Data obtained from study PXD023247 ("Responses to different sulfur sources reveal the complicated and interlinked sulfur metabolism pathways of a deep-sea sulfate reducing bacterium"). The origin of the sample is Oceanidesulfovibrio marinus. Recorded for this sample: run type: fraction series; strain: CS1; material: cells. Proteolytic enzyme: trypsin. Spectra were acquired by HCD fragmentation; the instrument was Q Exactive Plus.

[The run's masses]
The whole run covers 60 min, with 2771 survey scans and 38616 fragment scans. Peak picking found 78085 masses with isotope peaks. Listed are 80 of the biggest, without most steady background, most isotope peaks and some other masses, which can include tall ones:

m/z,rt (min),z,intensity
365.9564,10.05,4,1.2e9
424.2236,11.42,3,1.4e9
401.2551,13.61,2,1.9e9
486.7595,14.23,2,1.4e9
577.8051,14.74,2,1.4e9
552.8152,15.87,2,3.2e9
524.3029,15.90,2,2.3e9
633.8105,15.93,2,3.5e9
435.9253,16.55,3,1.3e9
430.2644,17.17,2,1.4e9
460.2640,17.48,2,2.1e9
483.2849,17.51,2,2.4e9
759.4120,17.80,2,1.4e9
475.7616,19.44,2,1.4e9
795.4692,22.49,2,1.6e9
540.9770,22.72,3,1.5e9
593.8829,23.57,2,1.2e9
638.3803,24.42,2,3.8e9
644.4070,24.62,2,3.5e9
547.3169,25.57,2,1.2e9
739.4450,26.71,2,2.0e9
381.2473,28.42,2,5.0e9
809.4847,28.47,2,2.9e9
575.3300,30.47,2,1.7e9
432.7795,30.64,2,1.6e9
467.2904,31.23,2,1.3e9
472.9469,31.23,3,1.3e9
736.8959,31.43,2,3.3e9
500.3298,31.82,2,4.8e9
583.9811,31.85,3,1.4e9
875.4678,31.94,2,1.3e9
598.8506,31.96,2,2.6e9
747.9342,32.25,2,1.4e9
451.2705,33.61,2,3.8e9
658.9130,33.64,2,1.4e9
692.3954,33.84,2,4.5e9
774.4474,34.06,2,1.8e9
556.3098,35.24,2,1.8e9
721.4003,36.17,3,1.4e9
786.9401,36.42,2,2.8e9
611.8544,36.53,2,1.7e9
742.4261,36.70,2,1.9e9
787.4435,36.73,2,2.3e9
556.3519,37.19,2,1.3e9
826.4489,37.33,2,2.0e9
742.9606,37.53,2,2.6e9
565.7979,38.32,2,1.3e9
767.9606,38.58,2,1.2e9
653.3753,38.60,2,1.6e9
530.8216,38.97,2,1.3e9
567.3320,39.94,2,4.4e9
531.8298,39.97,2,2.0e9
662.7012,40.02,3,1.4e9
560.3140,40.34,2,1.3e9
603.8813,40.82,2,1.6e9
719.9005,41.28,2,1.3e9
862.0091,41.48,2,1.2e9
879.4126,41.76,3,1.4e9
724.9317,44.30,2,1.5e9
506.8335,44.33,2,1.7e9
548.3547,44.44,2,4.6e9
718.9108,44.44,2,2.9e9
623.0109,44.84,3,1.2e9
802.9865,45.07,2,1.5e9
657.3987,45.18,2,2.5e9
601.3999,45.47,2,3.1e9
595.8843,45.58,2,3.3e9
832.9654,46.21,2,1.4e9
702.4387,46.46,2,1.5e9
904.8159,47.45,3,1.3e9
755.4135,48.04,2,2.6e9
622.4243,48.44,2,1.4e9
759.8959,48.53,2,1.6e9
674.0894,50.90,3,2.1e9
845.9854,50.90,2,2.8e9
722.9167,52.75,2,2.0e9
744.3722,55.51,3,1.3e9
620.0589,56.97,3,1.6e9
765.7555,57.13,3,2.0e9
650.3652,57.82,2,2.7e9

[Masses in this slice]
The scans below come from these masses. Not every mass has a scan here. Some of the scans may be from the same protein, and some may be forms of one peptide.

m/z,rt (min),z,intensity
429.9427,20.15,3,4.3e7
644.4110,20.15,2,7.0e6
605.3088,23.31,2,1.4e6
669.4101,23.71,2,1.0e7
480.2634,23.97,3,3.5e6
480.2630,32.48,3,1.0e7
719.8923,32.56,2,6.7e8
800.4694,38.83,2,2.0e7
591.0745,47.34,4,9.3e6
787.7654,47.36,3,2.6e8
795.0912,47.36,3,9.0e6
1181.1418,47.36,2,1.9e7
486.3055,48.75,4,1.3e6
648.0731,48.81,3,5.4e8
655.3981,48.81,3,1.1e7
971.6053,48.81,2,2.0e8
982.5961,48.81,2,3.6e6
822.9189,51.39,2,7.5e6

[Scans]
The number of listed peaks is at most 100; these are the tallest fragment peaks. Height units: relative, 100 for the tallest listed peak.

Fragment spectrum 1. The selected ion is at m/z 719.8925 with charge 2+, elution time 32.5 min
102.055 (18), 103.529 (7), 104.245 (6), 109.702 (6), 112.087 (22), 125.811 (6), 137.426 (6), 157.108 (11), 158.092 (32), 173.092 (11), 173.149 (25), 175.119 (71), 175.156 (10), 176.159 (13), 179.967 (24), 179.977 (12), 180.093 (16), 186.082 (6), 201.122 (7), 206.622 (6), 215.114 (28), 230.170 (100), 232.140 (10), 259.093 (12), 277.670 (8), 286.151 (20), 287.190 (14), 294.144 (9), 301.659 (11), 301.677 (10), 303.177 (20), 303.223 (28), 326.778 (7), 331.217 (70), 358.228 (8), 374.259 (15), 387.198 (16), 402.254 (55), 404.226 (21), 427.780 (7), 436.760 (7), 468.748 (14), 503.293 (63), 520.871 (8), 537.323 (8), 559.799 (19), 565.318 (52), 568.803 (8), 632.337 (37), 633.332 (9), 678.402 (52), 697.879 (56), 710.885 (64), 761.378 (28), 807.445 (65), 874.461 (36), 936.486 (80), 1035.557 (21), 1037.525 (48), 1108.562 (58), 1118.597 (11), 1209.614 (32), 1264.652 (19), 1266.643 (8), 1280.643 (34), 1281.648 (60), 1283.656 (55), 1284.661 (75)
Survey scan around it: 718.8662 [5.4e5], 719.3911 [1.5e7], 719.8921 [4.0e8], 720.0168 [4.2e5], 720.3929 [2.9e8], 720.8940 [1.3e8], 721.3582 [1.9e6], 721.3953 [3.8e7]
ID: (+229.16)-TAYLEEVTAGR
How sure: firm
Source protein: 3-dehydroquinate synthase II family protein (E8L03_13390, A0ABX6NH31)
Annotation: 102.055 (imm(E)), 112.087 (imm(R-NH3)), 157.108 (y1-H2O), 158.092 (y1-NH3), 173.092 (internal-TA), 175.119 (y1), 201.122 (internal-VT), 215.114 (y2-NH3), 230.170 (whole tag), 232.140 (y2), 259.093 (internal-EE), 286.151 (y3-NH3), 303.177 (y3), 303.223 (a1), 331.217 (b1), 374.259 (a2), 387.198 (y4-NH3), 402.254 (b2), 404.226 (y4), 503.293 (y5), 537.323 (a3), 565.318 (b3), 632.337 (y6), 678.402 (b4), 710.885 (precursor-H2O++), 761.378 (y7), 807.445 (b5), 874.461 (y8), 936.486 (b6), 1035.557 (b7), 1037.525 (y9), 1108.562 (y10), 1118.597 (b8-H2O), 1264.652 (b10)

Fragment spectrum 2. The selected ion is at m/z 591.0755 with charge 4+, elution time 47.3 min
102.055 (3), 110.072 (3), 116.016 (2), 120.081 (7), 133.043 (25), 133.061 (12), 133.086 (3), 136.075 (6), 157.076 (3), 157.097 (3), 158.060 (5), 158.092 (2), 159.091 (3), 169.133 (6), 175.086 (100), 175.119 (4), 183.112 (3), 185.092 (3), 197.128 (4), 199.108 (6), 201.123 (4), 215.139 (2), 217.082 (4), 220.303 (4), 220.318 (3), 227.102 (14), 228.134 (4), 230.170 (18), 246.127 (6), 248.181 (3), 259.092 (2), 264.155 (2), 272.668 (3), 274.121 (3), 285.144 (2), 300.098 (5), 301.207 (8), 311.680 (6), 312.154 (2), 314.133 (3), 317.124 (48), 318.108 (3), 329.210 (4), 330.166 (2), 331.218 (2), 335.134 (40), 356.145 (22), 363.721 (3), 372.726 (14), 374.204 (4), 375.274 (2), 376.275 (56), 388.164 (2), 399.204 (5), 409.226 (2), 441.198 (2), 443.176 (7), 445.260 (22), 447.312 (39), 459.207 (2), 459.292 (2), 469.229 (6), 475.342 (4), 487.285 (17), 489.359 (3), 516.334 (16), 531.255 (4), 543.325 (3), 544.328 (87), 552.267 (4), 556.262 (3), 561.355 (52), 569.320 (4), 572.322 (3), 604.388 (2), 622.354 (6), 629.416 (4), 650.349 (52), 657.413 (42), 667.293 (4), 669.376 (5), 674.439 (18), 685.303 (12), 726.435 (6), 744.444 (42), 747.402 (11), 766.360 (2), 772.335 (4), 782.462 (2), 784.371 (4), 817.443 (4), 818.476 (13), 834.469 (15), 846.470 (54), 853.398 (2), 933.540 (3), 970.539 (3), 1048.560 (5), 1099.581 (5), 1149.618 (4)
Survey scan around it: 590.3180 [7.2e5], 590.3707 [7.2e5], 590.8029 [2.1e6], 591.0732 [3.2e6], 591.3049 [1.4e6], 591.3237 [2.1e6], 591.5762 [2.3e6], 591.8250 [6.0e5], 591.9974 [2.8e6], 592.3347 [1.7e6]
ID: (+229.16)-TNVISPEELTDVC(+57.02)LNAK(+229.16)
How sure: firm
Source protein: 3-dehydroquinate synthase II family protein (E8L03_13390, A0ABX6NH31)
Annotation: 102.055 (imm(E)), 133.043 (imm(C(cam))), 230.170 (whole tag), 272.668 (y3-NH3++), 312.154 (internal-LTD-H2O), 314.133 (internal-SPE), 329.210 (y4-NH3++), 330.166 (internal-LTD), 331.218 (b1), 356.145 (internal-PEE), 376.275 (y1), 388.164 (internal-C(+57.02)LN), 409.226 (y5-NH3++), 443.176 (internal-SPEE), 445.260 (b2), 447.312 (y2), 459.207 (internal-ELTD), 469.229 (internal-PEEL), 516.334 (a3), 544.328 (b3), 561.355 (y3), 629.416 (a4), 657.413 (b4), 674.439 (y4), 685.303 (internal-PEELTD), 726.435 (b5-H2O), 744.444 (b5), 817.443 (y5-NH3), 834.469 (y5), 933.540 (y6), 970.539 (b7), 1048.560 (y7), 1099.581 (b8), 1149.618 (y8)

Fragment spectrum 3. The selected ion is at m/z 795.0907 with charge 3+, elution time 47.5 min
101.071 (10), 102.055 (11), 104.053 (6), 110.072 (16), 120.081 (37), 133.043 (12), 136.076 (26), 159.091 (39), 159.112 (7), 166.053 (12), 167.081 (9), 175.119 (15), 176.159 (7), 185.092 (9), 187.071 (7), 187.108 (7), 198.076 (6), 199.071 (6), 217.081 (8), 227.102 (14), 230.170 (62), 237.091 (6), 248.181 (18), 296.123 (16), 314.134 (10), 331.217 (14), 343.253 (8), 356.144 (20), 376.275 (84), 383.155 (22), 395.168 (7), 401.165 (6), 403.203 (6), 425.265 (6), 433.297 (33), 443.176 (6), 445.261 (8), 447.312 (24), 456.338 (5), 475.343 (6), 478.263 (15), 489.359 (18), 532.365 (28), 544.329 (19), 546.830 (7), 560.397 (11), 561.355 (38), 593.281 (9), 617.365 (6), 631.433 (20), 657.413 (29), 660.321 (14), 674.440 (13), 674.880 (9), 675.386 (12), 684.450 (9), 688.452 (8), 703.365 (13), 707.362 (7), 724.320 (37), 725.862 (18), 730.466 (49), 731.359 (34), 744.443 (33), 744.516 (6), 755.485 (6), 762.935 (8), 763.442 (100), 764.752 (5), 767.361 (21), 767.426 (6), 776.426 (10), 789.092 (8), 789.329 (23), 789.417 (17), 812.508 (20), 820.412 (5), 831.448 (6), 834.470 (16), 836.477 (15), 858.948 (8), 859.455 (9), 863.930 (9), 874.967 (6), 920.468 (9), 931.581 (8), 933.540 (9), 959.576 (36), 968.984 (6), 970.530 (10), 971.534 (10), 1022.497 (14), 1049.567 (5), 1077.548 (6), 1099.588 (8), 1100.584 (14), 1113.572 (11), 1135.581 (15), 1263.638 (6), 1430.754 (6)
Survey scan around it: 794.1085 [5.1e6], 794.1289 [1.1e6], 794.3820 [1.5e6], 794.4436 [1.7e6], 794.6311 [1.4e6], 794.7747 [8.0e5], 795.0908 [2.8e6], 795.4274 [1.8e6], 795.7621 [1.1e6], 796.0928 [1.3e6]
Against scan 2, this peptide measures about 21.98 Da heavier. Shared peaks include that scan's b7, b8, y1, y2, y3, y4, y5 and y6.
ID: (+229.16)-TNVISPEELTDVC(+57.02)LNAK(+229.16), carrying a sodium ion in place of a proton (+21.982 Da) at an undetermined site
How sure: good
Source protein: 3-dehydroquinate synthase II family protein (E8L03_13390, A0ABX6NH31)
Annotation: 102.055 (imm(E)), 133.043 (imm(C(cam))), 230.170 (whole tag), 296.123 (internal-SPE-H2O), 314.134 (internal-SPE), 331.217 (b1), 356.144 (internal-PEE), 376.275 (y1), 443.176 (internal-SPEE), 445.261 (b2), 447.312 (y2), 544.329 (b3), 561.355 (y3), 657.413 (b4), 674.440 (y4), 707.362 (y10++), 744.443 (b5), 789.092 (precursor-H2O+++), 789.417 (precursor-NH3+++), 820.412 (y12++), 834.470 (y5), 863.930 (y13++), 920.468 (y14++), 933.540 (y6), 970.530 (b7), 971.534 (b7 13C), 1099.588 (b8)

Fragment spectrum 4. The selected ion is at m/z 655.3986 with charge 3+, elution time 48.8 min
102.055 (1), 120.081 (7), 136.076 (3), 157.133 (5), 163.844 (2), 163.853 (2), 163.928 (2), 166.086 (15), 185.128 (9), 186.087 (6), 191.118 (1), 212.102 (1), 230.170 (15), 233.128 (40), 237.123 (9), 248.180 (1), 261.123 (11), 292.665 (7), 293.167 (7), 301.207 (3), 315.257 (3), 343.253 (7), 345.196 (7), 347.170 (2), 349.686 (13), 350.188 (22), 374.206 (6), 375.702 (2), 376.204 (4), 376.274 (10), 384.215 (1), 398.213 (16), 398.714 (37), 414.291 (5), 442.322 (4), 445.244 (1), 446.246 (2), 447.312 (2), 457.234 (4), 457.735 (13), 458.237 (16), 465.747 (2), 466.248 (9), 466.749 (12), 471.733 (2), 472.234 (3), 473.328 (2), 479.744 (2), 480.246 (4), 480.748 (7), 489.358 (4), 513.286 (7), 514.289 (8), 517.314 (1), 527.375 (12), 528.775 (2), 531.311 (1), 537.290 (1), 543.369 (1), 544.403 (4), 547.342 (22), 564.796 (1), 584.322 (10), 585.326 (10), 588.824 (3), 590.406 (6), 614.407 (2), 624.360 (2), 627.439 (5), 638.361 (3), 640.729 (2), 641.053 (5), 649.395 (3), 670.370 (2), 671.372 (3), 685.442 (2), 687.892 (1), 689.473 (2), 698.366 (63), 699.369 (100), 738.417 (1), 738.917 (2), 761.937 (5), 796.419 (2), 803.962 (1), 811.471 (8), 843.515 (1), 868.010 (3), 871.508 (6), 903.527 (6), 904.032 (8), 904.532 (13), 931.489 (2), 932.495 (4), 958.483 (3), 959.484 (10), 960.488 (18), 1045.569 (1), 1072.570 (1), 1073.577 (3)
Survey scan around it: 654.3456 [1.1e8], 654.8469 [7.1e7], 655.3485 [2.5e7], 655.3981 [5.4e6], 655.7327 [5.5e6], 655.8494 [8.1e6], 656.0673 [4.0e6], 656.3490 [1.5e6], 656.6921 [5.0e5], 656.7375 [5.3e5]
ID: no peptide assigned

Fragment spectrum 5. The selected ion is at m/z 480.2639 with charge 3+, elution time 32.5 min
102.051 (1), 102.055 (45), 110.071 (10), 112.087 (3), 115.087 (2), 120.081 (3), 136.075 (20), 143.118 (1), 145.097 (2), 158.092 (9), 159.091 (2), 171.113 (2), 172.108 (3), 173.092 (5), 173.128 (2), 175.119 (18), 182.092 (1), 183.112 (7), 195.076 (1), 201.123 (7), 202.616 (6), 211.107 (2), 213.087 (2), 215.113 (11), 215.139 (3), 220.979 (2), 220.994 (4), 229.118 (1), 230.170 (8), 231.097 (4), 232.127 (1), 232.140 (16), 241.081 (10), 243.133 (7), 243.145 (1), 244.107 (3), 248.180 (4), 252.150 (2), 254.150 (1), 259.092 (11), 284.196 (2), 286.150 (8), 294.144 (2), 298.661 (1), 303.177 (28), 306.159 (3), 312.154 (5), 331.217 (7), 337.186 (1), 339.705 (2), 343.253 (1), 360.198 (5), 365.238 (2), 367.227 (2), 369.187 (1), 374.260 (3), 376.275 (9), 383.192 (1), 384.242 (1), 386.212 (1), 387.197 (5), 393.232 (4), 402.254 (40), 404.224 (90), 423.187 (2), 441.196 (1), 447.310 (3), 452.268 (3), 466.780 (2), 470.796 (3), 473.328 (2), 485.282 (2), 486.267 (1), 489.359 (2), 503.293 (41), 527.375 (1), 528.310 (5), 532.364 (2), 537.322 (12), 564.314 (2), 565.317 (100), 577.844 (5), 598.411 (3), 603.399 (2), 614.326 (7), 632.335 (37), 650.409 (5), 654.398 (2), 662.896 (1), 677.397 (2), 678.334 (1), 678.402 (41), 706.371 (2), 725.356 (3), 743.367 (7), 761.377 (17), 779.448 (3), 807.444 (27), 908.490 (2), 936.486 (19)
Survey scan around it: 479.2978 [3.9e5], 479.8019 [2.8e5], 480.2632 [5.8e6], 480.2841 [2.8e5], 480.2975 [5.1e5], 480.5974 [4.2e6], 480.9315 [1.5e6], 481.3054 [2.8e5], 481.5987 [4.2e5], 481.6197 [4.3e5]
Same neutral mass as scan 1, at another charge and at about the same time. The peaks in common include scan 1's b6, y1, y2, y3, y4, y5, y6 and y7.
ID: (+229.16)-TAYLEEVTAGR
How sure: firm
Source protein: 3-dehydroquinate synthase II family protein (E8L03_13390, A0ABX6NH31)
Annotation: 102.055 (imm(E)), 112.087 (imm(R-NH3)), 136.075 (imm(Y)), 145.097 (internal-TA-CO), 158.092 (y1-NH3), 173.092 (internal-TA), 173.128 (internal-VT-CO), 175.119 (y1), 183.112 (internal-VT-H2O), 201.123 (internal-VT), 202.616 (y4++), 211.107 (internal-EV-H2O), 215.113 (y2-NH3), 215.139 (internal-LE-CO), 229.118 (internal-EV), 230.170 (whole tag), 231.097 (internal-EE-CO), 232.140 (y2), 241.081 (internal-EE-H2O), 243.133 (internal-LE), 243.145 (y5-H2O++), 252.150 (y5++), 259.092 (internal-EE), 286.150 (y3-NH3), 303.177 (y3), 331.217 (b1), 374.260 (a2), 384.242 (b2-H2O), 386.212 (y4-H2O), 387.197 (y4-NH3), 402.254 (b2), 404.224 (y4), 485.282 (y5-H2O), 486.267 (y5-NH3), 503.293 (y5), 537.322 (a3), 565.317 (b3), 614.326 (y6-H2O), 632.335 (y6), 650.409 (a4), 678.402 (b4), 743.367 (y7-H2O), 761.377 (y7), 779.448 (a5), 807.444 (b5), 908.490 (a6), 936.486 (b6)

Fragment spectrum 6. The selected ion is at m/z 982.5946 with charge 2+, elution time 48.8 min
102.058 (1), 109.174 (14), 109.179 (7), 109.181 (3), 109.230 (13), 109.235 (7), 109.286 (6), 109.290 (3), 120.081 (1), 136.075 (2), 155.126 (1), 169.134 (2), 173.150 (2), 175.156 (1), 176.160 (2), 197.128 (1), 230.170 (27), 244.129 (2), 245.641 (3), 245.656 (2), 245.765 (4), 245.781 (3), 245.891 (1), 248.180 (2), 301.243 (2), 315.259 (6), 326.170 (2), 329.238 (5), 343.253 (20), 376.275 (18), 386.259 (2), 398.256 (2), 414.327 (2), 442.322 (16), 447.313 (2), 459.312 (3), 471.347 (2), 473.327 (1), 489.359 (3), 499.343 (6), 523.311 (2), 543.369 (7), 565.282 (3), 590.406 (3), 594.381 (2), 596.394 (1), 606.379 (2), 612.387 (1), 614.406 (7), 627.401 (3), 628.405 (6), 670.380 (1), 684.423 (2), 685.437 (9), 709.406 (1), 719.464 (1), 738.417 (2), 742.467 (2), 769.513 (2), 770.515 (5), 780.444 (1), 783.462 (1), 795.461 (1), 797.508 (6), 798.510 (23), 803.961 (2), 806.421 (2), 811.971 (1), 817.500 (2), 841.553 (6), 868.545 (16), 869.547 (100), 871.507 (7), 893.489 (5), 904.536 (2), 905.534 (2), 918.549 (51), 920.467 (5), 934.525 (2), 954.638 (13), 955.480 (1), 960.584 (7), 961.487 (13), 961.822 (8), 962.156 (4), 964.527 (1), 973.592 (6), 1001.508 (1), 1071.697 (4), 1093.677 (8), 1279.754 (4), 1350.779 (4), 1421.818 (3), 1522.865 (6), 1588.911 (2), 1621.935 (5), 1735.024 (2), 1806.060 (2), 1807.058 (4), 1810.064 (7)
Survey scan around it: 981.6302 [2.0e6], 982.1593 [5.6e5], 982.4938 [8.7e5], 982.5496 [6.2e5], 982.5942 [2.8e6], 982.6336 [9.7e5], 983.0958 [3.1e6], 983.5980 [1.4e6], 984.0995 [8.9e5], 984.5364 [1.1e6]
ID: (+229.16)-LVTAAGEPVSVVTLK(+229.16) with a sodium ion in place of a proton (+21.982 Da); the site is not settled
How sure: good
Source protein: 3-dehydroquinate synthase II family protein (E8L03_13390, A0ABX6NH31)
Annotation: 230.170 (whole tag), 244.129 (internal-TAA), 315.259 (a1), 343.253 (b1), 376.275 (y1), 414.327 (a2), 442.322 (b2), 471.347 (y2-H2O), 489.359 (y2), 543.369 (b3), 590.406 (y3), 596.394 (b4-H2O), 614.406 (b4), 685.437 (b5), 742.467 (b6), 893.489 (b7), 973.592 (precursor-H2O++), 1071.697 (y8), 1350.779 (y11), 1421.818 (y12), 1522.865 (y13), 1588.911 (b14), 1621.935 (y14)

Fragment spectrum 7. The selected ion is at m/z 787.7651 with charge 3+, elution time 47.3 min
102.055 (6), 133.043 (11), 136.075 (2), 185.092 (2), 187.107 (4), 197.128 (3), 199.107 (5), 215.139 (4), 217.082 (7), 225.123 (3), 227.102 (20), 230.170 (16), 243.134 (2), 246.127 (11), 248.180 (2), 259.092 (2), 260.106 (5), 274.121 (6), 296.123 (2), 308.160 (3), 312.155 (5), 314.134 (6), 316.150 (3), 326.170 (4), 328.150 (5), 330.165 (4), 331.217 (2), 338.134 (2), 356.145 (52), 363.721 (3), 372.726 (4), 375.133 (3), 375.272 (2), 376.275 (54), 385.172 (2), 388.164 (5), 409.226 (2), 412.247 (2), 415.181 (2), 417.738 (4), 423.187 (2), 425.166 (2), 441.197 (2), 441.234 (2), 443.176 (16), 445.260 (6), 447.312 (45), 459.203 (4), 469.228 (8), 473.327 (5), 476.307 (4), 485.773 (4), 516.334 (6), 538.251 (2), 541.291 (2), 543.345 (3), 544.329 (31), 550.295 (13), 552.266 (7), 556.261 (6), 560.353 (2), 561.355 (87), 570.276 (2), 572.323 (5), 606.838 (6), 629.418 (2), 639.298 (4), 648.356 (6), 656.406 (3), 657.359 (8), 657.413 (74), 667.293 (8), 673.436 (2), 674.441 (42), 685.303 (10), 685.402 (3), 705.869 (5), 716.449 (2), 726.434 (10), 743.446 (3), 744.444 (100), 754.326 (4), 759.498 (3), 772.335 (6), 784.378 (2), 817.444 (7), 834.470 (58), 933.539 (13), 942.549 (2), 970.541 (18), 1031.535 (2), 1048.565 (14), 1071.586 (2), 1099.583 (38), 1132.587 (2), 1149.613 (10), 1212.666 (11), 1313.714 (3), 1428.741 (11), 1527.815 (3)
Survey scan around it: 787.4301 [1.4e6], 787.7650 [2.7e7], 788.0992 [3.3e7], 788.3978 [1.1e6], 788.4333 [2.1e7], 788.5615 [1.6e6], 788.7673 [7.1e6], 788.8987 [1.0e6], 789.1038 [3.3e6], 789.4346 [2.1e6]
Same neutral mass as scan 2, in a different charge state and at about the same time. Shared peaks include that scan's y1, y2, y3, y4, y5, y6, y7 and y8.
ID: (+229.16)-TNVISPEELTDVC(+57.02)LNAK(+229.16)
How sure: firm
Source protein: 3-dehydroquinate synthase II family protein (E8L03_13390, A0ABX6NH31)
Annotation: 102.055 (imm(E)), 133.043 (imm(C(cam))), 185.092 (internal-SP), 197.128 (internal-LT-H2O), 199.107 (internal-PE-CO), 215.139 (internal-LT), 217.082 (internal-TD), 225.123 (internal-EL-H2O), 227.102 (internal-PE), 230.170 (whole tag), 243.134 (internal-EL), 246.127 (internal-C(+57.02)L-CO), 259.092 (internal-EE), 260.106 (internal-VC(+57.02)), 274.121 (internal-C(+57.02)L), 296.123 (internal-SPE-H2O), 312.155 (internal-LTD-H2O), 314.134 (internal-SPE), 316.150 (internal-TDV), 330.165 (internal-LTD), 331.217 (b1), 338.134 (internal-PEE-H2O), 356.145 (internal-PEE), 375.133 (internal-DVC(+57.02)), 376.275 (y1), 388.164 (internal-C(+57.02)LN), 409.226 (y5-NH3++), 417.738 (y5++), 443.176 (internal-SPEE), 445.260 (b2), 447.312 (y2), 459.203 (internal-C(+57.02)LNA), 469.228 (internal-PEEL), 516.334 (a3), 543.345 (y3-H2O), 544.329 (b3), 561.355 (y3), 570.276 (internal-PEELT), 629.418 (a4), 657.413 (b4), 674.441 (y4), 685.303 (internal-PEELTD), 716.449 (a5), 726.434 (b5-H2O), 744.444 (b5), 817.444 (y5-NH3), 834.470 (y5), 933.539 (y6), 942.549 (a7), 970.541 (b7), 1031.535 (y7-NH3), 1048.565 (y7), 1071.586 (a8), 1099.583 (b8), 1132.587 (y8-NH3), 1149.613 (y8), 1212.666 (b9), 1313.714 (b10), 1428.741 (b11), 1527.815 (b12)

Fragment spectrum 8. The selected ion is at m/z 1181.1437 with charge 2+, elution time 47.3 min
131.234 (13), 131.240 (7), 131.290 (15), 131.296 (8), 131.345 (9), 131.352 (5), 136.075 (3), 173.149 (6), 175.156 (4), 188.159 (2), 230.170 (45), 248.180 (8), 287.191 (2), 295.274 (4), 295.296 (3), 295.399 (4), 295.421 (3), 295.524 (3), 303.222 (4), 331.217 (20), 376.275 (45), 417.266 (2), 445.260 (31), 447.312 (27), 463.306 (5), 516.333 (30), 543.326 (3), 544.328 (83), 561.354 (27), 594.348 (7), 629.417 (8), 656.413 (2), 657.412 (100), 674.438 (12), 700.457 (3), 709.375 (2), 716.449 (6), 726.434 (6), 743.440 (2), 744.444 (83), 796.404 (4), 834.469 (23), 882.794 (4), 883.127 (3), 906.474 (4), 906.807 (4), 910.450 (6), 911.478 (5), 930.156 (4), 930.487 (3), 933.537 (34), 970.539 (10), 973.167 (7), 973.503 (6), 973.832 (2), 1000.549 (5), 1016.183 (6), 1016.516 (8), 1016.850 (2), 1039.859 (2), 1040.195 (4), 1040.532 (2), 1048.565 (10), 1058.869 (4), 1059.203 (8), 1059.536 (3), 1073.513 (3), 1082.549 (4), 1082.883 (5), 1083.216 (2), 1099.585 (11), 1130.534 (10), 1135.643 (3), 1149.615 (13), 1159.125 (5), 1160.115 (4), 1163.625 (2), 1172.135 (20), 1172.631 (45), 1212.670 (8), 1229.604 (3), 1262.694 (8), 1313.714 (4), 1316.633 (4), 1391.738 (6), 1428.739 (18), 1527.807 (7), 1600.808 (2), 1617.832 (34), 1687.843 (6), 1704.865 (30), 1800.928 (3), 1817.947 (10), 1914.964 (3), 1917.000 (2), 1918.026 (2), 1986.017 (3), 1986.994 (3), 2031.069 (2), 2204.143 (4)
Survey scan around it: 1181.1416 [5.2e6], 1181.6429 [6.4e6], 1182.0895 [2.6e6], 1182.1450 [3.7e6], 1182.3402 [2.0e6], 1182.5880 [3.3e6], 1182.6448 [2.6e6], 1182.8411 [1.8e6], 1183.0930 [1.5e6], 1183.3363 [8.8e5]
Same neutral mass as scan 2, in a different charge state and at about the same time. The peaks in common include scan 2's y1, y2, y3, y4, y5, y6, y7 and y8.
ID: (+229.16)-TNVISPEELTDVC(+57.02)LNAK(+229.16)
How sure: firm
Source protein: 3-dehydroquinate synthase II family protein (E8L03_13390, A0ABX6NH31)
Annotation: 230.170 (whole tag), 303.222 (a1), 331.217 (b1), 376.275 (y1), 417.266 (a2), 445.260 (b2), 447.312 (y2), 516.333 (a3), 544.328 (b3), 561.354 (y3), 629.417 (a4), 657.412 (b4), 674.438 (y4), 716.449 (a5), 726.434 (b5-H2O), 744.444 (b5), 834.469 (y5), 933.537 (y6), 970.539 (b7), 1048.565 (y7), 1082.549 (b8-NH3), 1099.585 (b8), 1149.615 (y8), 1172.135 (precursor-H2O++), 1172.631 (precursor-NH3++), 1212.670 (b9), 1262.694 (y9), 1313.714 (b10), 1391.738 (y10), 1428.739 (b11), 1527.807 (b12), 1600.808 (y12-NH3), 1617.832 (y12), 1687.843 (b13), 1704.865 (y13), 1800.928 (b14), 1817.947 (y14), 1914.964 (b15), 1986.017 (b16), 2031.069 (y16)

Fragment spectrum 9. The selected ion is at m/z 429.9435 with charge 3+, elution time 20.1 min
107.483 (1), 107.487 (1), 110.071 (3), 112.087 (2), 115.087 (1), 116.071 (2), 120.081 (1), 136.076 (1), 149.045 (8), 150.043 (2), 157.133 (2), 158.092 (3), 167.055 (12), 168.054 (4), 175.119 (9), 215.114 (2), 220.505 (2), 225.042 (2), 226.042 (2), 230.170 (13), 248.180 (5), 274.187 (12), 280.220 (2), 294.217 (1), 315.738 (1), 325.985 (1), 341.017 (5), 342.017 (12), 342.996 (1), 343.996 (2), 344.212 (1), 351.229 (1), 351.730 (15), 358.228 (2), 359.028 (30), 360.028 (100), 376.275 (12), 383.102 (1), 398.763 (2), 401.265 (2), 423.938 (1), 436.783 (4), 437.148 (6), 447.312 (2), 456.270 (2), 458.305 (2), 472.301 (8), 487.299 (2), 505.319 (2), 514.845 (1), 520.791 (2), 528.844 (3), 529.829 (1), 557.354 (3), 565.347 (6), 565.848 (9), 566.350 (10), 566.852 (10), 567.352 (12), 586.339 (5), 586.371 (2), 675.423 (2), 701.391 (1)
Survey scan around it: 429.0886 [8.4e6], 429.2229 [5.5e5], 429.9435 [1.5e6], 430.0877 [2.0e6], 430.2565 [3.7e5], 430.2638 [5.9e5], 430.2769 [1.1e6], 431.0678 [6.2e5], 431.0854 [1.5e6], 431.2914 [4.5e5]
ID: (+229.16)-K(+229.16)DVAALGR
How sure: firm
Source protein: 3-dehydroquinate synthase II family protein (E8L03_13390, A0ABX6NH31)
Annotation: 112.087 (imm(R-NH3)), 158.092 (y1-NH3), 175.119 (y1), 215.114 (y2-NH3), 230.170 (whole tag), 294.217 (b1++), 351.730 (b2++), 401.265 (b3++), 423.938 (precursor-H2O+++), 436.783 (b4++), 472.301 (b5++), 487.299 (y5), 528.844 (b6++), 557.354 (b7++), 586.371 (y6), 701.391 (y7)

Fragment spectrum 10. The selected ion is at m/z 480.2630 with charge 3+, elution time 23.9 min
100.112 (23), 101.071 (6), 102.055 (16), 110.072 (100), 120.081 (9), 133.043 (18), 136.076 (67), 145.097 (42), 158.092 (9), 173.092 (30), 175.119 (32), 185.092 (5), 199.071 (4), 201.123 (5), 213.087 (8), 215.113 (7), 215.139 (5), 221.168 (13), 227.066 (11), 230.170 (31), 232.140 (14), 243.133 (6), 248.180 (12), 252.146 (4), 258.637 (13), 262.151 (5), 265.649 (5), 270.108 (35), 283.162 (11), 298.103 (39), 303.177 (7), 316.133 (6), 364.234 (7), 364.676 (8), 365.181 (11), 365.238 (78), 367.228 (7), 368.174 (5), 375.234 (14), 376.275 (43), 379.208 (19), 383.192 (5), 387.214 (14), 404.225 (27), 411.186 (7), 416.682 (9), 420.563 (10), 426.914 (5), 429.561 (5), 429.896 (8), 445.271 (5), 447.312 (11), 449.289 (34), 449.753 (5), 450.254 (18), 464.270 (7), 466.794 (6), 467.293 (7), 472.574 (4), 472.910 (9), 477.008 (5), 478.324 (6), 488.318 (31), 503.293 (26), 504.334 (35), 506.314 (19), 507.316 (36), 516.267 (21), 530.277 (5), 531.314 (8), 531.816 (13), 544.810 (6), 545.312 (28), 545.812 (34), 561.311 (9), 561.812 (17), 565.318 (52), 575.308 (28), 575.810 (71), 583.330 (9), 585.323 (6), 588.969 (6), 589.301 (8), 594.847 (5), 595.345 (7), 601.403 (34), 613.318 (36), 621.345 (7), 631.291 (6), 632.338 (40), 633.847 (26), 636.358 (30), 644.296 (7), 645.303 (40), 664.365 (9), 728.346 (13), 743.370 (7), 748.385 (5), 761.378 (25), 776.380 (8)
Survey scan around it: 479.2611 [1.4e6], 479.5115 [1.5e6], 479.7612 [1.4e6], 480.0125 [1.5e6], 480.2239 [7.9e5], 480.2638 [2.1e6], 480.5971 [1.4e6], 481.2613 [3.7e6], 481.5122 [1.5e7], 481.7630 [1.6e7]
The same precursor as scan 5, but 9 min earlier. The peaks in common include scan 5's b3, y1, y2, y3, y4, y5, y6 and y7.
ID: (+229.16)-TAYLEEVTAGR
How sure: firm
Source protein: 3-dehydroquinate synthase II family protein (E8L03_13390, A0ABX6NH31)
Annotation: 102.055 (imm(E)), 136.076 (imm(Y)), 158.092 (y1-NH3), 175.119 (y1), 215.113 (y2-NH3), 230.170 (whole tag), 232.140 (y2), 303.177 (y3), 404.225 (y4), 503.293 (y5), 565.318 (b3), 632.338 (y6), 743.370 (y7-H2O), 761.378 (y7)

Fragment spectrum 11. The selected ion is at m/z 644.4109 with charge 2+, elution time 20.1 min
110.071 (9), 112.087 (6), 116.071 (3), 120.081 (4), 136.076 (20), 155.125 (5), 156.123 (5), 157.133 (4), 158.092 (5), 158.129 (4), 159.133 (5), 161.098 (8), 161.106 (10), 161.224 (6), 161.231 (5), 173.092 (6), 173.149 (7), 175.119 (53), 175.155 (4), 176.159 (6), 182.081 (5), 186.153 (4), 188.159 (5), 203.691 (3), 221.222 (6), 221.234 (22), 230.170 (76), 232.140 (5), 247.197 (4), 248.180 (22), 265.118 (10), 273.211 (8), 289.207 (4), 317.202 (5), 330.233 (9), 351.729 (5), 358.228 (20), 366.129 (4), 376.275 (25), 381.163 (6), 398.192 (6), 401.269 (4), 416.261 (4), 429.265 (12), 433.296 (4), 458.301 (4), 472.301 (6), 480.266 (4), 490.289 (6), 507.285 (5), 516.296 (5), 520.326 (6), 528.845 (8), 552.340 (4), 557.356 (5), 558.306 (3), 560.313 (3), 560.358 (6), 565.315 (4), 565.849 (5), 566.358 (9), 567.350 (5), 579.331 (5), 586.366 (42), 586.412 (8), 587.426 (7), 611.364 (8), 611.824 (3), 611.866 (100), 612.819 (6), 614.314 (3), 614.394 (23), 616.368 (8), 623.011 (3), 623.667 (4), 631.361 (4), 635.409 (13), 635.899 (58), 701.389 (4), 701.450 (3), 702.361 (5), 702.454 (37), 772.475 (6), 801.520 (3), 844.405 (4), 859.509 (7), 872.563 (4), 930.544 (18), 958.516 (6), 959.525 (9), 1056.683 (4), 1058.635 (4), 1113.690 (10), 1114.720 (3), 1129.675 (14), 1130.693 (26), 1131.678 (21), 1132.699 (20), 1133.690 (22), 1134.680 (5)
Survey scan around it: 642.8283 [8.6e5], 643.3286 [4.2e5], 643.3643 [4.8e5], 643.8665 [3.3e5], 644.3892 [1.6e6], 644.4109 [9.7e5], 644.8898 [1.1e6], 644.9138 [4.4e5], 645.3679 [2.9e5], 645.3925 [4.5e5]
The same neutral mass as scan 9, at another charge and at about the same time. The peaks in common include scan 9's b5++, b6++, b7++, y1, y6 and y7.
ID: (+229.16)-K(+229.16)DVAALGR
How sure: firm
Source protein: 3-dehydroquinate synthase II family protein (E8L03_13390, A0ABX6NH31)
Annotation: 112.087 (imm(R-NH3)), 158.092 (y1-NH3), 175.119 (y1), 230.170 (whole tag), 232.140 (y2), 416.261 (y4), 472.301 (b5++), 520.326 (b6-NH3++), 528.845 (b6++), 557.356 (b7++), 586.366 (y6), 587.426 (b1), 635.409 (precursor-H2O++), 635.899 (precursor-NH3++), 701.389 (y7), 702.454 (b2), 801.520 (b3), 872.563 (b4), 1056.683 (b6), 1113.690 (b7)

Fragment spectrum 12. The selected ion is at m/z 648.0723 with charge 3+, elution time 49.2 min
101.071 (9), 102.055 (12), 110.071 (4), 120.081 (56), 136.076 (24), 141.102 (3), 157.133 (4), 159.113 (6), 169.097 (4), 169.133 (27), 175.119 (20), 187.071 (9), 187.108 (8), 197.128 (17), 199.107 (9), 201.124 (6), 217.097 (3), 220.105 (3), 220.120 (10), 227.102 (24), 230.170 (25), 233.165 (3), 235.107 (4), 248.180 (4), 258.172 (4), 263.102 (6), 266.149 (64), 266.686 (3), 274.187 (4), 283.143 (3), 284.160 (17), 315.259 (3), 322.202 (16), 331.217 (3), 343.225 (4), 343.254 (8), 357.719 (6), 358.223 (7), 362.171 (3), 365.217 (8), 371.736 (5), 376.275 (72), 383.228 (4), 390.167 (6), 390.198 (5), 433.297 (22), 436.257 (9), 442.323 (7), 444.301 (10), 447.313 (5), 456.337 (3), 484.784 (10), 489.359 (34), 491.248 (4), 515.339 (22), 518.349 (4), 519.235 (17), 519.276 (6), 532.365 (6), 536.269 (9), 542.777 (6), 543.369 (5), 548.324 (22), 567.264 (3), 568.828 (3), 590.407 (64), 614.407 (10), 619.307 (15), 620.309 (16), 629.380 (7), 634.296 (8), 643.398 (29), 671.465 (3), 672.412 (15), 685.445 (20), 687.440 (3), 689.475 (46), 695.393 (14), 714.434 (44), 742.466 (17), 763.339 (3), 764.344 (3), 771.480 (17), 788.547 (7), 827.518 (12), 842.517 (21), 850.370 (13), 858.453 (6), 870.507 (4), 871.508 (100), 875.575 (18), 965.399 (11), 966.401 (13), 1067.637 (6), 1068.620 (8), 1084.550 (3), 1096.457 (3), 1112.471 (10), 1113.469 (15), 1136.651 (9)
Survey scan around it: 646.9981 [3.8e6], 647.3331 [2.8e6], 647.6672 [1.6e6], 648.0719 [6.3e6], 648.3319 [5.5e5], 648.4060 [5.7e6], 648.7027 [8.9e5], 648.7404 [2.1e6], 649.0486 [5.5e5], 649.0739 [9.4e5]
Relative to scan 6, the neutral mass is about 21.98 Da lighter. Shared peaks include scan 6's b2, b3, b4, b5, b6, y1, y2 and y3. Moved by the same mass: that scan's b7 to 871.508.
ID: (+229.16)-LVTAAGEPVSVVTLK(+229.16)
How sure: firm
Source protein: 3-dehydroquinate synthase II family protein (E8L03_13390, A0ABX6NH31)
Annotation: 102.055 (imm(E)), 230.170 (whole tag), 266.149 (internal-PVS-H2O), 284.160 (internal-PVS), 315.259 (a1), 343.254 (b1), 376.275 (y1), 383.228 (internal-PVSV), 442.323 (b2), 489.359 (y2), 543.369 (b3), 590.407 (y3), 614.407 (b4), 629.380 (y10++), 671.465 (y4-H2O), 685.445 (b5), 689.475 (y4), 742.466 (b6), 788.547 (y5), 871.508 (b7), 875.575 (y6), 1067.637 (b9), 1136.651 (b10-H2O)
Likely co-fragmented peptide: (+229.16)-TLAQALFDSEDNMVR (3+, m/z 647.00): 175.119 (y1), 274.187 (y2), 444.301 (b2), 515.339 (b3), 634.296 (y5), 643.398 (b4), 714.434 (b5), 763.339 (y6), 827.518 (b6), 850.370 (y7), 965.399 (y8), 1112.471 (y9)

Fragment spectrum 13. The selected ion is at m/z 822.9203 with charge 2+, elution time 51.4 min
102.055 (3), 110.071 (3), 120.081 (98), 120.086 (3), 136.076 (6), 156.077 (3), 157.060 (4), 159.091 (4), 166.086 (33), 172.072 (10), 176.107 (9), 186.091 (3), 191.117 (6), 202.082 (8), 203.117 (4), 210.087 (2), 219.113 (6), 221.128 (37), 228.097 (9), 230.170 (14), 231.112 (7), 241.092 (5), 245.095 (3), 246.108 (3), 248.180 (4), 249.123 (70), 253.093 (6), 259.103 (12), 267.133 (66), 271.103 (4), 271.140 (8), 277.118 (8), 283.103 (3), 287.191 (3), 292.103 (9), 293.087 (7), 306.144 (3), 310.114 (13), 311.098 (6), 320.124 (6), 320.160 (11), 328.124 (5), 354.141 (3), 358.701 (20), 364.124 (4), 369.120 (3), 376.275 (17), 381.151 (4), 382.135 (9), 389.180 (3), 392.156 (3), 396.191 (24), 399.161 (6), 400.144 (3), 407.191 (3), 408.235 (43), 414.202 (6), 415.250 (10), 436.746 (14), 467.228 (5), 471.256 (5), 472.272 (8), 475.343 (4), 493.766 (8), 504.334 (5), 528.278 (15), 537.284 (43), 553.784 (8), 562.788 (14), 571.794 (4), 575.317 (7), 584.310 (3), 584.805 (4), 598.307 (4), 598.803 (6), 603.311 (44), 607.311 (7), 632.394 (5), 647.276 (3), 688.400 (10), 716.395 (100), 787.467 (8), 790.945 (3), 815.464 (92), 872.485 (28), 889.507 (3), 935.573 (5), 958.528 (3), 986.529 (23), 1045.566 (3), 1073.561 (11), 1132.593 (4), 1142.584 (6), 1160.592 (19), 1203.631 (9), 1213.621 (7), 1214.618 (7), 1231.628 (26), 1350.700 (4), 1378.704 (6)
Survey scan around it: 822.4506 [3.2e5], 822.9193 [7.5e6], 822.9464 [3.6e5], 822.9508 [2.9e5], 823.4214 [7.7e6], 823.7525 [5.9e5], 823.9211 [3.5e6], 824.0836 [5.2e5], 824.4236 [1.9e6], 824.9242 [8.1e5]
ID: (+229.16)-GQGMLVGNSSAFTF
How sure: firm
Source protein: 3-dehydroquinate synthase II family protein (E8L03_13390, A0ABX6NH31)
Annotation: 120.081 (imm(F)), 166.086 (y1), 172.072 (internal-GN), 191.117 (internal-AF-CO), 202.082 (internal-NS), 219.113 (internal-AF), 228.097 (internal-SSA-H2O), 230.170 (whole tag), 241.092 (internal-GNS-H2O), 246.108 (internal-SSA), 249.123 (y2-H2O), 259.103 (internal-GNS), 267.133 (y2), 271.140 (internal-VGN), 287.191 (b1), 306.144 (internal-SAF), 320.160 (internal-AFT), 396.191 (y3-H2O), 407.191 (internal-SAFT), 414.202 (y3), 415.250 (b2), 467.228 (y4-H2O), 472.272 (b3), 575.317 (a4), 603.311 (b4), 688.400 (a5), 716.395 (b5), 787.467 (a6), 815.464 (b6), 872.485 (b7), 958.528 (a8), 986.529 (b8), 1045.566 (a9), 1073.561 (b9), 1132.593 (a10), 1142.584 (b10-H2O), 1160.592 (b10), 1203.631 (a11), 1213.621 (b11-H2O), 1214.618 (b11-H2O 13C), 1231.628 (b11), 1350.700 (a12), 1378.704 (b12)

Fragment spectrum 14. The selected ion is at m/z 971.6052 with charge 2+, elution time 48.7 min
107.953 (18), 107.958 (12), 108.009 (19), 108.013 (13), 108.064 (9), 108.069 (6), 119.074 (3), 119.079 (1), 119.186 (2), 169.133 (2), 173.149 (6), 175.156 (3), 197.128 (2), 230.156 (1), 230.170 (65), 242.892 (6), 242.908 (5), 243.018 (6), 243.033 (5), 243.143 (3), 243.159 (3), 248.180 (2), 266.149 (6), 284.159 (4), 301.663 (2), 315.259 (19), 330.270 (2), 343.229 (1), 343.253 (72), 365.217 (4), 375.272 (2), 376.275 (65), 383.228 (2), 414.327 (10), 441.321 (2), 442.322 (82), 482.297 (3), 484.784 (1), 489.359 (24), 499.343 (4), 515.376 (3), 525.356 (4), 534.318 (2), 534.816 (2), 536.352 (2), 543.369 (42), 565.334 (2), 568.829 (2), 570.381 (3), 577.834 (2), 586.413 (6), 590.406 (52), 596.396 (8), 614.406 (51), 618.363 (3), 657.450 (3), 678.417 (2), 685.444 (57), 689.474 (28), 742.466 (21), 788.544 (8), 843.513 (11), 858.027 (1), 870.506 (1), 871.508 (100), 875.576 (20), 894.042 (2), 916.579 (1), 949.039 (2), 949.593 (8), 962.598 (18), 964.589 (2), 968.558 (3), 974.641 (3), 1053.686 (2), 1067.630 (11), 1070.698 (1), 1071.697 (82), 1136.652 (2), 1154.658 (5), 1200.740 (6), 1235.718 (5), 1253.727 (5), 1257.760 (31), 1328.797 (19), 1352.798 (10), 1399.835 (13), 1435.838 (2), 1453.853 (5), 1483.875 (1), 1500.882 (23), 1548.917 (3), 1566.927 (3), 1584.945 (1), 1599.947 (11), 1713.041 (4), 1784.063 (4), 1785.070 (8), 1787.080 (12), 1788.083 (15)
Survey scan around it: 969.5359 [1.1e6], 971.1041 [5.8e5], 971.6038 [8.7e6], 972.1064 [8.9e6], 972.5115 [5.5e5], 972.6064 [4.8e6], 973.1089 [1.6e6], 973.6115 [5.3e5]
The same neutral mass as scan 12, in a different charge state. The peaks in common include scan 12's b7, b9, y1, y2, y3, y4, y5 and y6.
ID: (+229.16)-LVTAAGEPVSVVTLK(+229.16)
How sure: firm
Source protein: 3-dehydroquinate synthase II family protein (E8L03_13390, A0ABX6NH31)
Annotation: 169.133 (internal-PV-CO), 197.128 (internal-PV), 230.170 (whole tag), 266.149 (internal-PVS-H2O), 284.159 (internal-PVS), 315.259 (a1), 343.253 (b1), 376.275 (y1), 383.228 (internal-PVSV), 414.327 (a2), 442.322 (b2), 482.297 (internal-PVSVV), 489.359 (y2), 515.376 (a3), 525.356 (b3-H2O), 536.352 (y8++), 543.369 (b3), 586.413 (a4), 590.406 (y3), 596.396 (b4-H2O), 614.406 (b4), 657.450 (a5), 685.444 (b5), 689.474 (y4), 742.466 (b6), 788.544 (y5), 843.513 (a7), 871.508 (b7), 875.576 (y6), 962.598 (precursor-H2O++), 968.558 (b8), 974.641 (y7), 1053.686 (y8-H2O), 1067.630 (b9), 1071.697 (y8), 1136.652 (b10-H2O), 1154.658 (b10), 1200.740 (y9), 1235.718 (b11-H2O), 1253.727 (b11), 1257.760 (y10), 1328.797 (y11), 1352.798 (b12), 1399.835 (y12), 1435.838 (b13-H2O), 1453.853 (b13), 1500.882 (y13), 1548.917 (b14-H2O), 1566.927 (b14), 1599.947 (y14)

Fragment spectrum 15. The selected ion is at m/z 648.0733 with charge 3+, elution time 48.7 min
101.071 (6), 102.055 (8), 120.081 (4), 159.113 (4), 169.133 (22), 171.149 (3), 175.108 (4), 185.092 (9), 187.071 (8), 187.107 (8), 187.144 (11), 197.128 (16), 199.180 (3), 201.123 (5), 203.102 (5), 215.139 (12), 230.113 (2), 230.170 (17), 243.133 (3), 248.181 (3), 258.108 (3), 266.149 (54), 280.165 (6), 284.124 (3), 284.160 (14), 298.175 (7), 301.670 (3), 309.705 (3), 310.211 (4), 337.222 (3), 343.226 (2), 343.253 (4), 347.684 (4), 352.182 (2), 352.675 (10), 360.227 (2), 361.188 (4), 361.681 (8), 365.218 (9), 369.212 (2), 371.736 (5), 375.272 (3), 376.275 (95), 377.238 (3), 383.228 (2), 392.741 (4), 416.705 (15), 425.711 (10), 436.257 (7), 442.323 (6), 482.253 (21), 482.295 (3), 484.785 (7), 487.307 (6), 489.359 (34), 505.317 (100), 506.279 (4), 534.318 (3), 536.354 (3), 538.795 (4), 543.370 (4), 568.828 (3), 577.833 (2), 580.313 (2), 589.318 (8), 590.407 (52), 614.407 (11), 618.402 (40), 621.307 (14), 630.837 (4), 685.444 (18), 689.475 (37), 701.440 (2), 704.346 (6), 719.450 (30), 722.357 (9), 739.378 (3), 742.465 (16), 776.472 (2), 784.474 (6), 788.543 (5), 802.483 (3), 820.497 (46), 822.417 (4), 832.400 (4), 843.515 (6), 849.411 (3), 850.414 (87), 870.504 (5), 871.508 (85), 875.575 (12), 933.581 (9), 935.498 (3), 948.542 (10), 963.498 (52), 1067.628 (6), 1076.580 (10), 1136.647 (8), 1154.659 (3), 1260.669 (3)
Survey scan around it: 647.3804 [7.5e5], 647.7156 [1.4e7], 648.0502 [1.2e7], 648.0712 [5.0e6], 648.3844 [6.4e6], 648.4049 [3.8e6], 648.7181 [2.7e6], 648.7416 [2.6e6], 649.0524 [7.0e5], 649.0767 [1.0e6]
The same neutral mass as scan 14, in a different charge state and at about the same time. Recurring here: that scan's b10, y1, y2, y3, y4, y5, y6 and y8++.
ID: (+229.16)-LVTAAGEPVSVVTLK(+229.16)
How sure: firm
Source protein: 3-dehydroquinate synthase II family protein (E8L03_13390, A0ABX6NH31)
Annotation: 102.055 (imm(E)), 230.170 (whole tag), 258.108 (internal-AGE), 266.149 (internal-PVS-H2O), 284.124 (internal-GEP), 284.160 (internal-PVS), 343.253 (b1), 376.275 (y1), 383.228 (internal-PVSV), 442.323 (b2), 482.295 (internal-PVSVV), 489.359 (y2), 536.354 (y8++), 543.370 (b3), 590.407 (y3), 614.407 (b4), 685.444 (b5), 689.475 (y4), 742.465 (b6), 788.543 (y5), 843.515 (a7), 871.508 (b7), 875.575 (y6), 1067.628 (b9), 1136.647 (b10-H2O), 1154.659 (b10)

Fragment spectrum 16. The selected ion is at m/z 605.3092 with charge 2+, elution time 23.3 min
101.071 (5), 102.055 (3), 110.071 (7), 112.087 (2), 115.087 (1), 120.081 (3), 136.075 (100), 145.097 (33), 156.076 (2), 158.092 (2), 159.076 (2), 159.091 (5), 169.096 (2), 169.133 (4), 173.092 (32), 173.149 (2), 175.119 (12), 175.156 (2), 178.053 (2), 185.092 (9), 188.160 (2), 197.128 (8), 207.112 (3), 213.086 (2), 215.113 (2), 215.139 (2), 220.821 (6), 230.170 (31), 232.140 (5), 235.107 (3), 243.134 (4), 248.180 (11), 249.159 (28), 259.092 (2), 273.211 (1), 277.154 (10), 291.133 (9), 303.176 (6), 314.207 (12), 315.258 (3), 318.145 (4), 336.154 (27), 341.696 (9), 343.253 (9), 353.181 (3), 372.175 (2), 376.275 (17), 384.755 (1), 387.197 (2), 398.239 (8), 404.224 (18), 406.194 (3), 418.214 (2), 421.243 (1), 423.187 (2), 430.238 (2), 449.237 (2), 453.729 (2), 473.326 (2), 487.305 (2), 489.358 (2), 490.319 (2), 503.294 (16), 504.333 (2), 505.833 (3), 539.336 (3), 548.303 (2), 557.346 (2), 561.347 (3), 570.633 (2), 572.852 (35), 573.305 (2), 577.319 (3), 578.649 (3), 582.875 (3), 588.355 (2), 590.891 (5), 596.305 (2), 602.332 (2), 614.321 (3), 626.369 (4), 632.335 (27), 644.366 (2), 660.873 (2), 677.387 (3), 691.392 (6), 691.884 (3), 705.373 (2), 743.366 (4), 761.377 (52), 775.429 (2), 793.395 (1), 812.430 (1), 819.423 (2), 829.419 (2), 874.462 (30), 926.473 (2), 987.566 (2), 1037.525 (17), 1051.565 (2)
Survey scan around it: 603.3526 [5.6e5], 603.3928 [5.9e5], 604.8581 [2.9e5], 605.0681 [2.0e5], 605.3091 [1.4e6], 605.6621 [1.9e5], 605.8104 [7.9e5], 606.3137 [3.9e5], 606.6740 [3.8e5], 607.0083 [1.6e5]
Compared with scan 10, the neutral mass is about 229.16 Da lighter. The peaks in common include scan 10's y1, y2, y3, y4, y5, y6 and y7. Moved by the same mass: that scan's b3 to 336.154.
ID: TAYLEEVTAGR
How sure: firm
Source protein: 3-dehydroquinate synthase II family protein (E8L03_13390, A0ABX6NH31)
Annotation: 102.055 (imm(E)), 112.087 (imm(R-NH3)), 136.075 (imm(Y)), 145.097 (a2), 158.092 (y1-NH3), 173.092 (b2), 175.119 (y1), 207.112 (internal-AY-CO), 215.113 (y2-NH3), 215.139 (internal-LE-CO), 232.140 (y2), 235.107 (internal-AY), 243.134 (internal-LE), 249.159 (internal-YL-CO), 259.092 (internal-EE), 277.154 (internal-YL), 303.176 (y3), 318.145 (b3-H2O), 336.154 (b3), 372.175 (internal-LEE), 387.197 (y4-NH3), 404.224 (y4), 406.194 (internal-YLE), 421.243 (a4), 449.237 (b4), 503.294 (y5), 596.305 (precursor-H2O++), 614.321 (y6-H2O), 632.335 (y6), 743.366 (y7-H2O), 761.377 (y7), 874.462 (y8), 1037.525 (y9)

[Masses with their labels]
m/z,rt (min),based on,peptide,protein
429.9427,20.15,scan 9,(+229.16)-K(+229.16)DVAALGR,3-dehydroquinate synthase II family protein (A0ABX6NH31)
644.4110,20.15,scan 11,(+229.16)-K(+229.16)DVAALGR,3-dehydroquinate synthase II family protein (A0ABX6NH31)
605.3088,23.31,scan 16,TAYLEEVTAGR,3-dehydroquinate synthase II family protein (A0ABX6NH31)
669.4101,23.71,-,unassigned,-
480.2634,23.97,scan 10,(+229.16)-TAYLEEVTAGR,3-dehydroquinate synthase II family protein (A0ABX6NH31)
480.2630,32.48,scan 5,(+229.16)-TAYLEEVTAGR,3-dehydroquinate synthase II family protein (A0ABX6NH31)
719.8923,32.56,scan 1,(+229.16)-TAYLEEVTAGR,3-dehydroquinate synthase II family protein (A0ABX6NH31)
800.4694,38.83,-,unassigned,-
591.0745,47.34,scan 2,(+229.16)-TNVISPEELTDVC(+57.02)LNAK(+229.16),3-dehydroquinate synthase II family protein (A0ABX6NH31)
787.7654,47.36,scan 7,(+229.16)-TNVISPEELTDVC(+57.02)LNAK(+229.16),3-dehydroquinate synthase II family protein (A0ABX6NH31)
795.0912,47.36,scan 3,"(+229.16)-TNVISPEELTDVC(+57.02)LNAK(+229.16) and a sodium ion in place of a proton (+21.982 Da), position not fixed by the fragments",3-dehydroquinate synthase II family protein (A0ABX6NH31)
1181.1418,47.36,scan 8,(+229.16)-TNVISPEELTDVC(+57.02)LNAK(+229.16),3-dehydroquinate synthase II family protein (A0ABX6NH31)
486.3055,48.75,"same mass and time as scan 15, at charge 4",(+229.16)-LVTAAGEPVSVVTLK(+229.16),3-dehydroquinate synthase II family protein (A0ABX6NH31)
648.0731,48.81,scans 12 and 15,(+229.16)-LVTAAGEPVSVVTLK(+229.16),3-dehydroquinate synthase II family protein (A0ABX6NH31)
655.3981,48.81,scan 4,unassigned,-
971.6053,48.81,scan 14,(+229.16)-LVTAAGEPVSVVTLK(+229.16),3-dehydroquinate synthase II family protein (A0ABX6NH31)
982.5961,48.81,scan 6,"(+229.16)-LVTAAGEPVSVVTLK(+229.16) and a sodium ion in place of a proton (+21.982 Da), position not fixed by the fragments",3-dehydroquinate synthase II family protein (A0ABX6NH31)
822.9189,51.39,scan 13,(+229.16)-GQGMLVGNSSAFTF,3-dehydroquinate synthase II family protein (A0ABX6NH31)

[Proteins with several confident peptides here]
- Scans 1, 2, 3, 5, 6, 7, 8, 9, 10, 11, 12, 13, 14, 15 and 16: 5 peptides of 3-dehydroquinate synthase II family protein (E8L03_13390, A0ABX6NH31). These scans cover residues 35-59, 174-187, 222-232 and 283-297 of its 324 residues.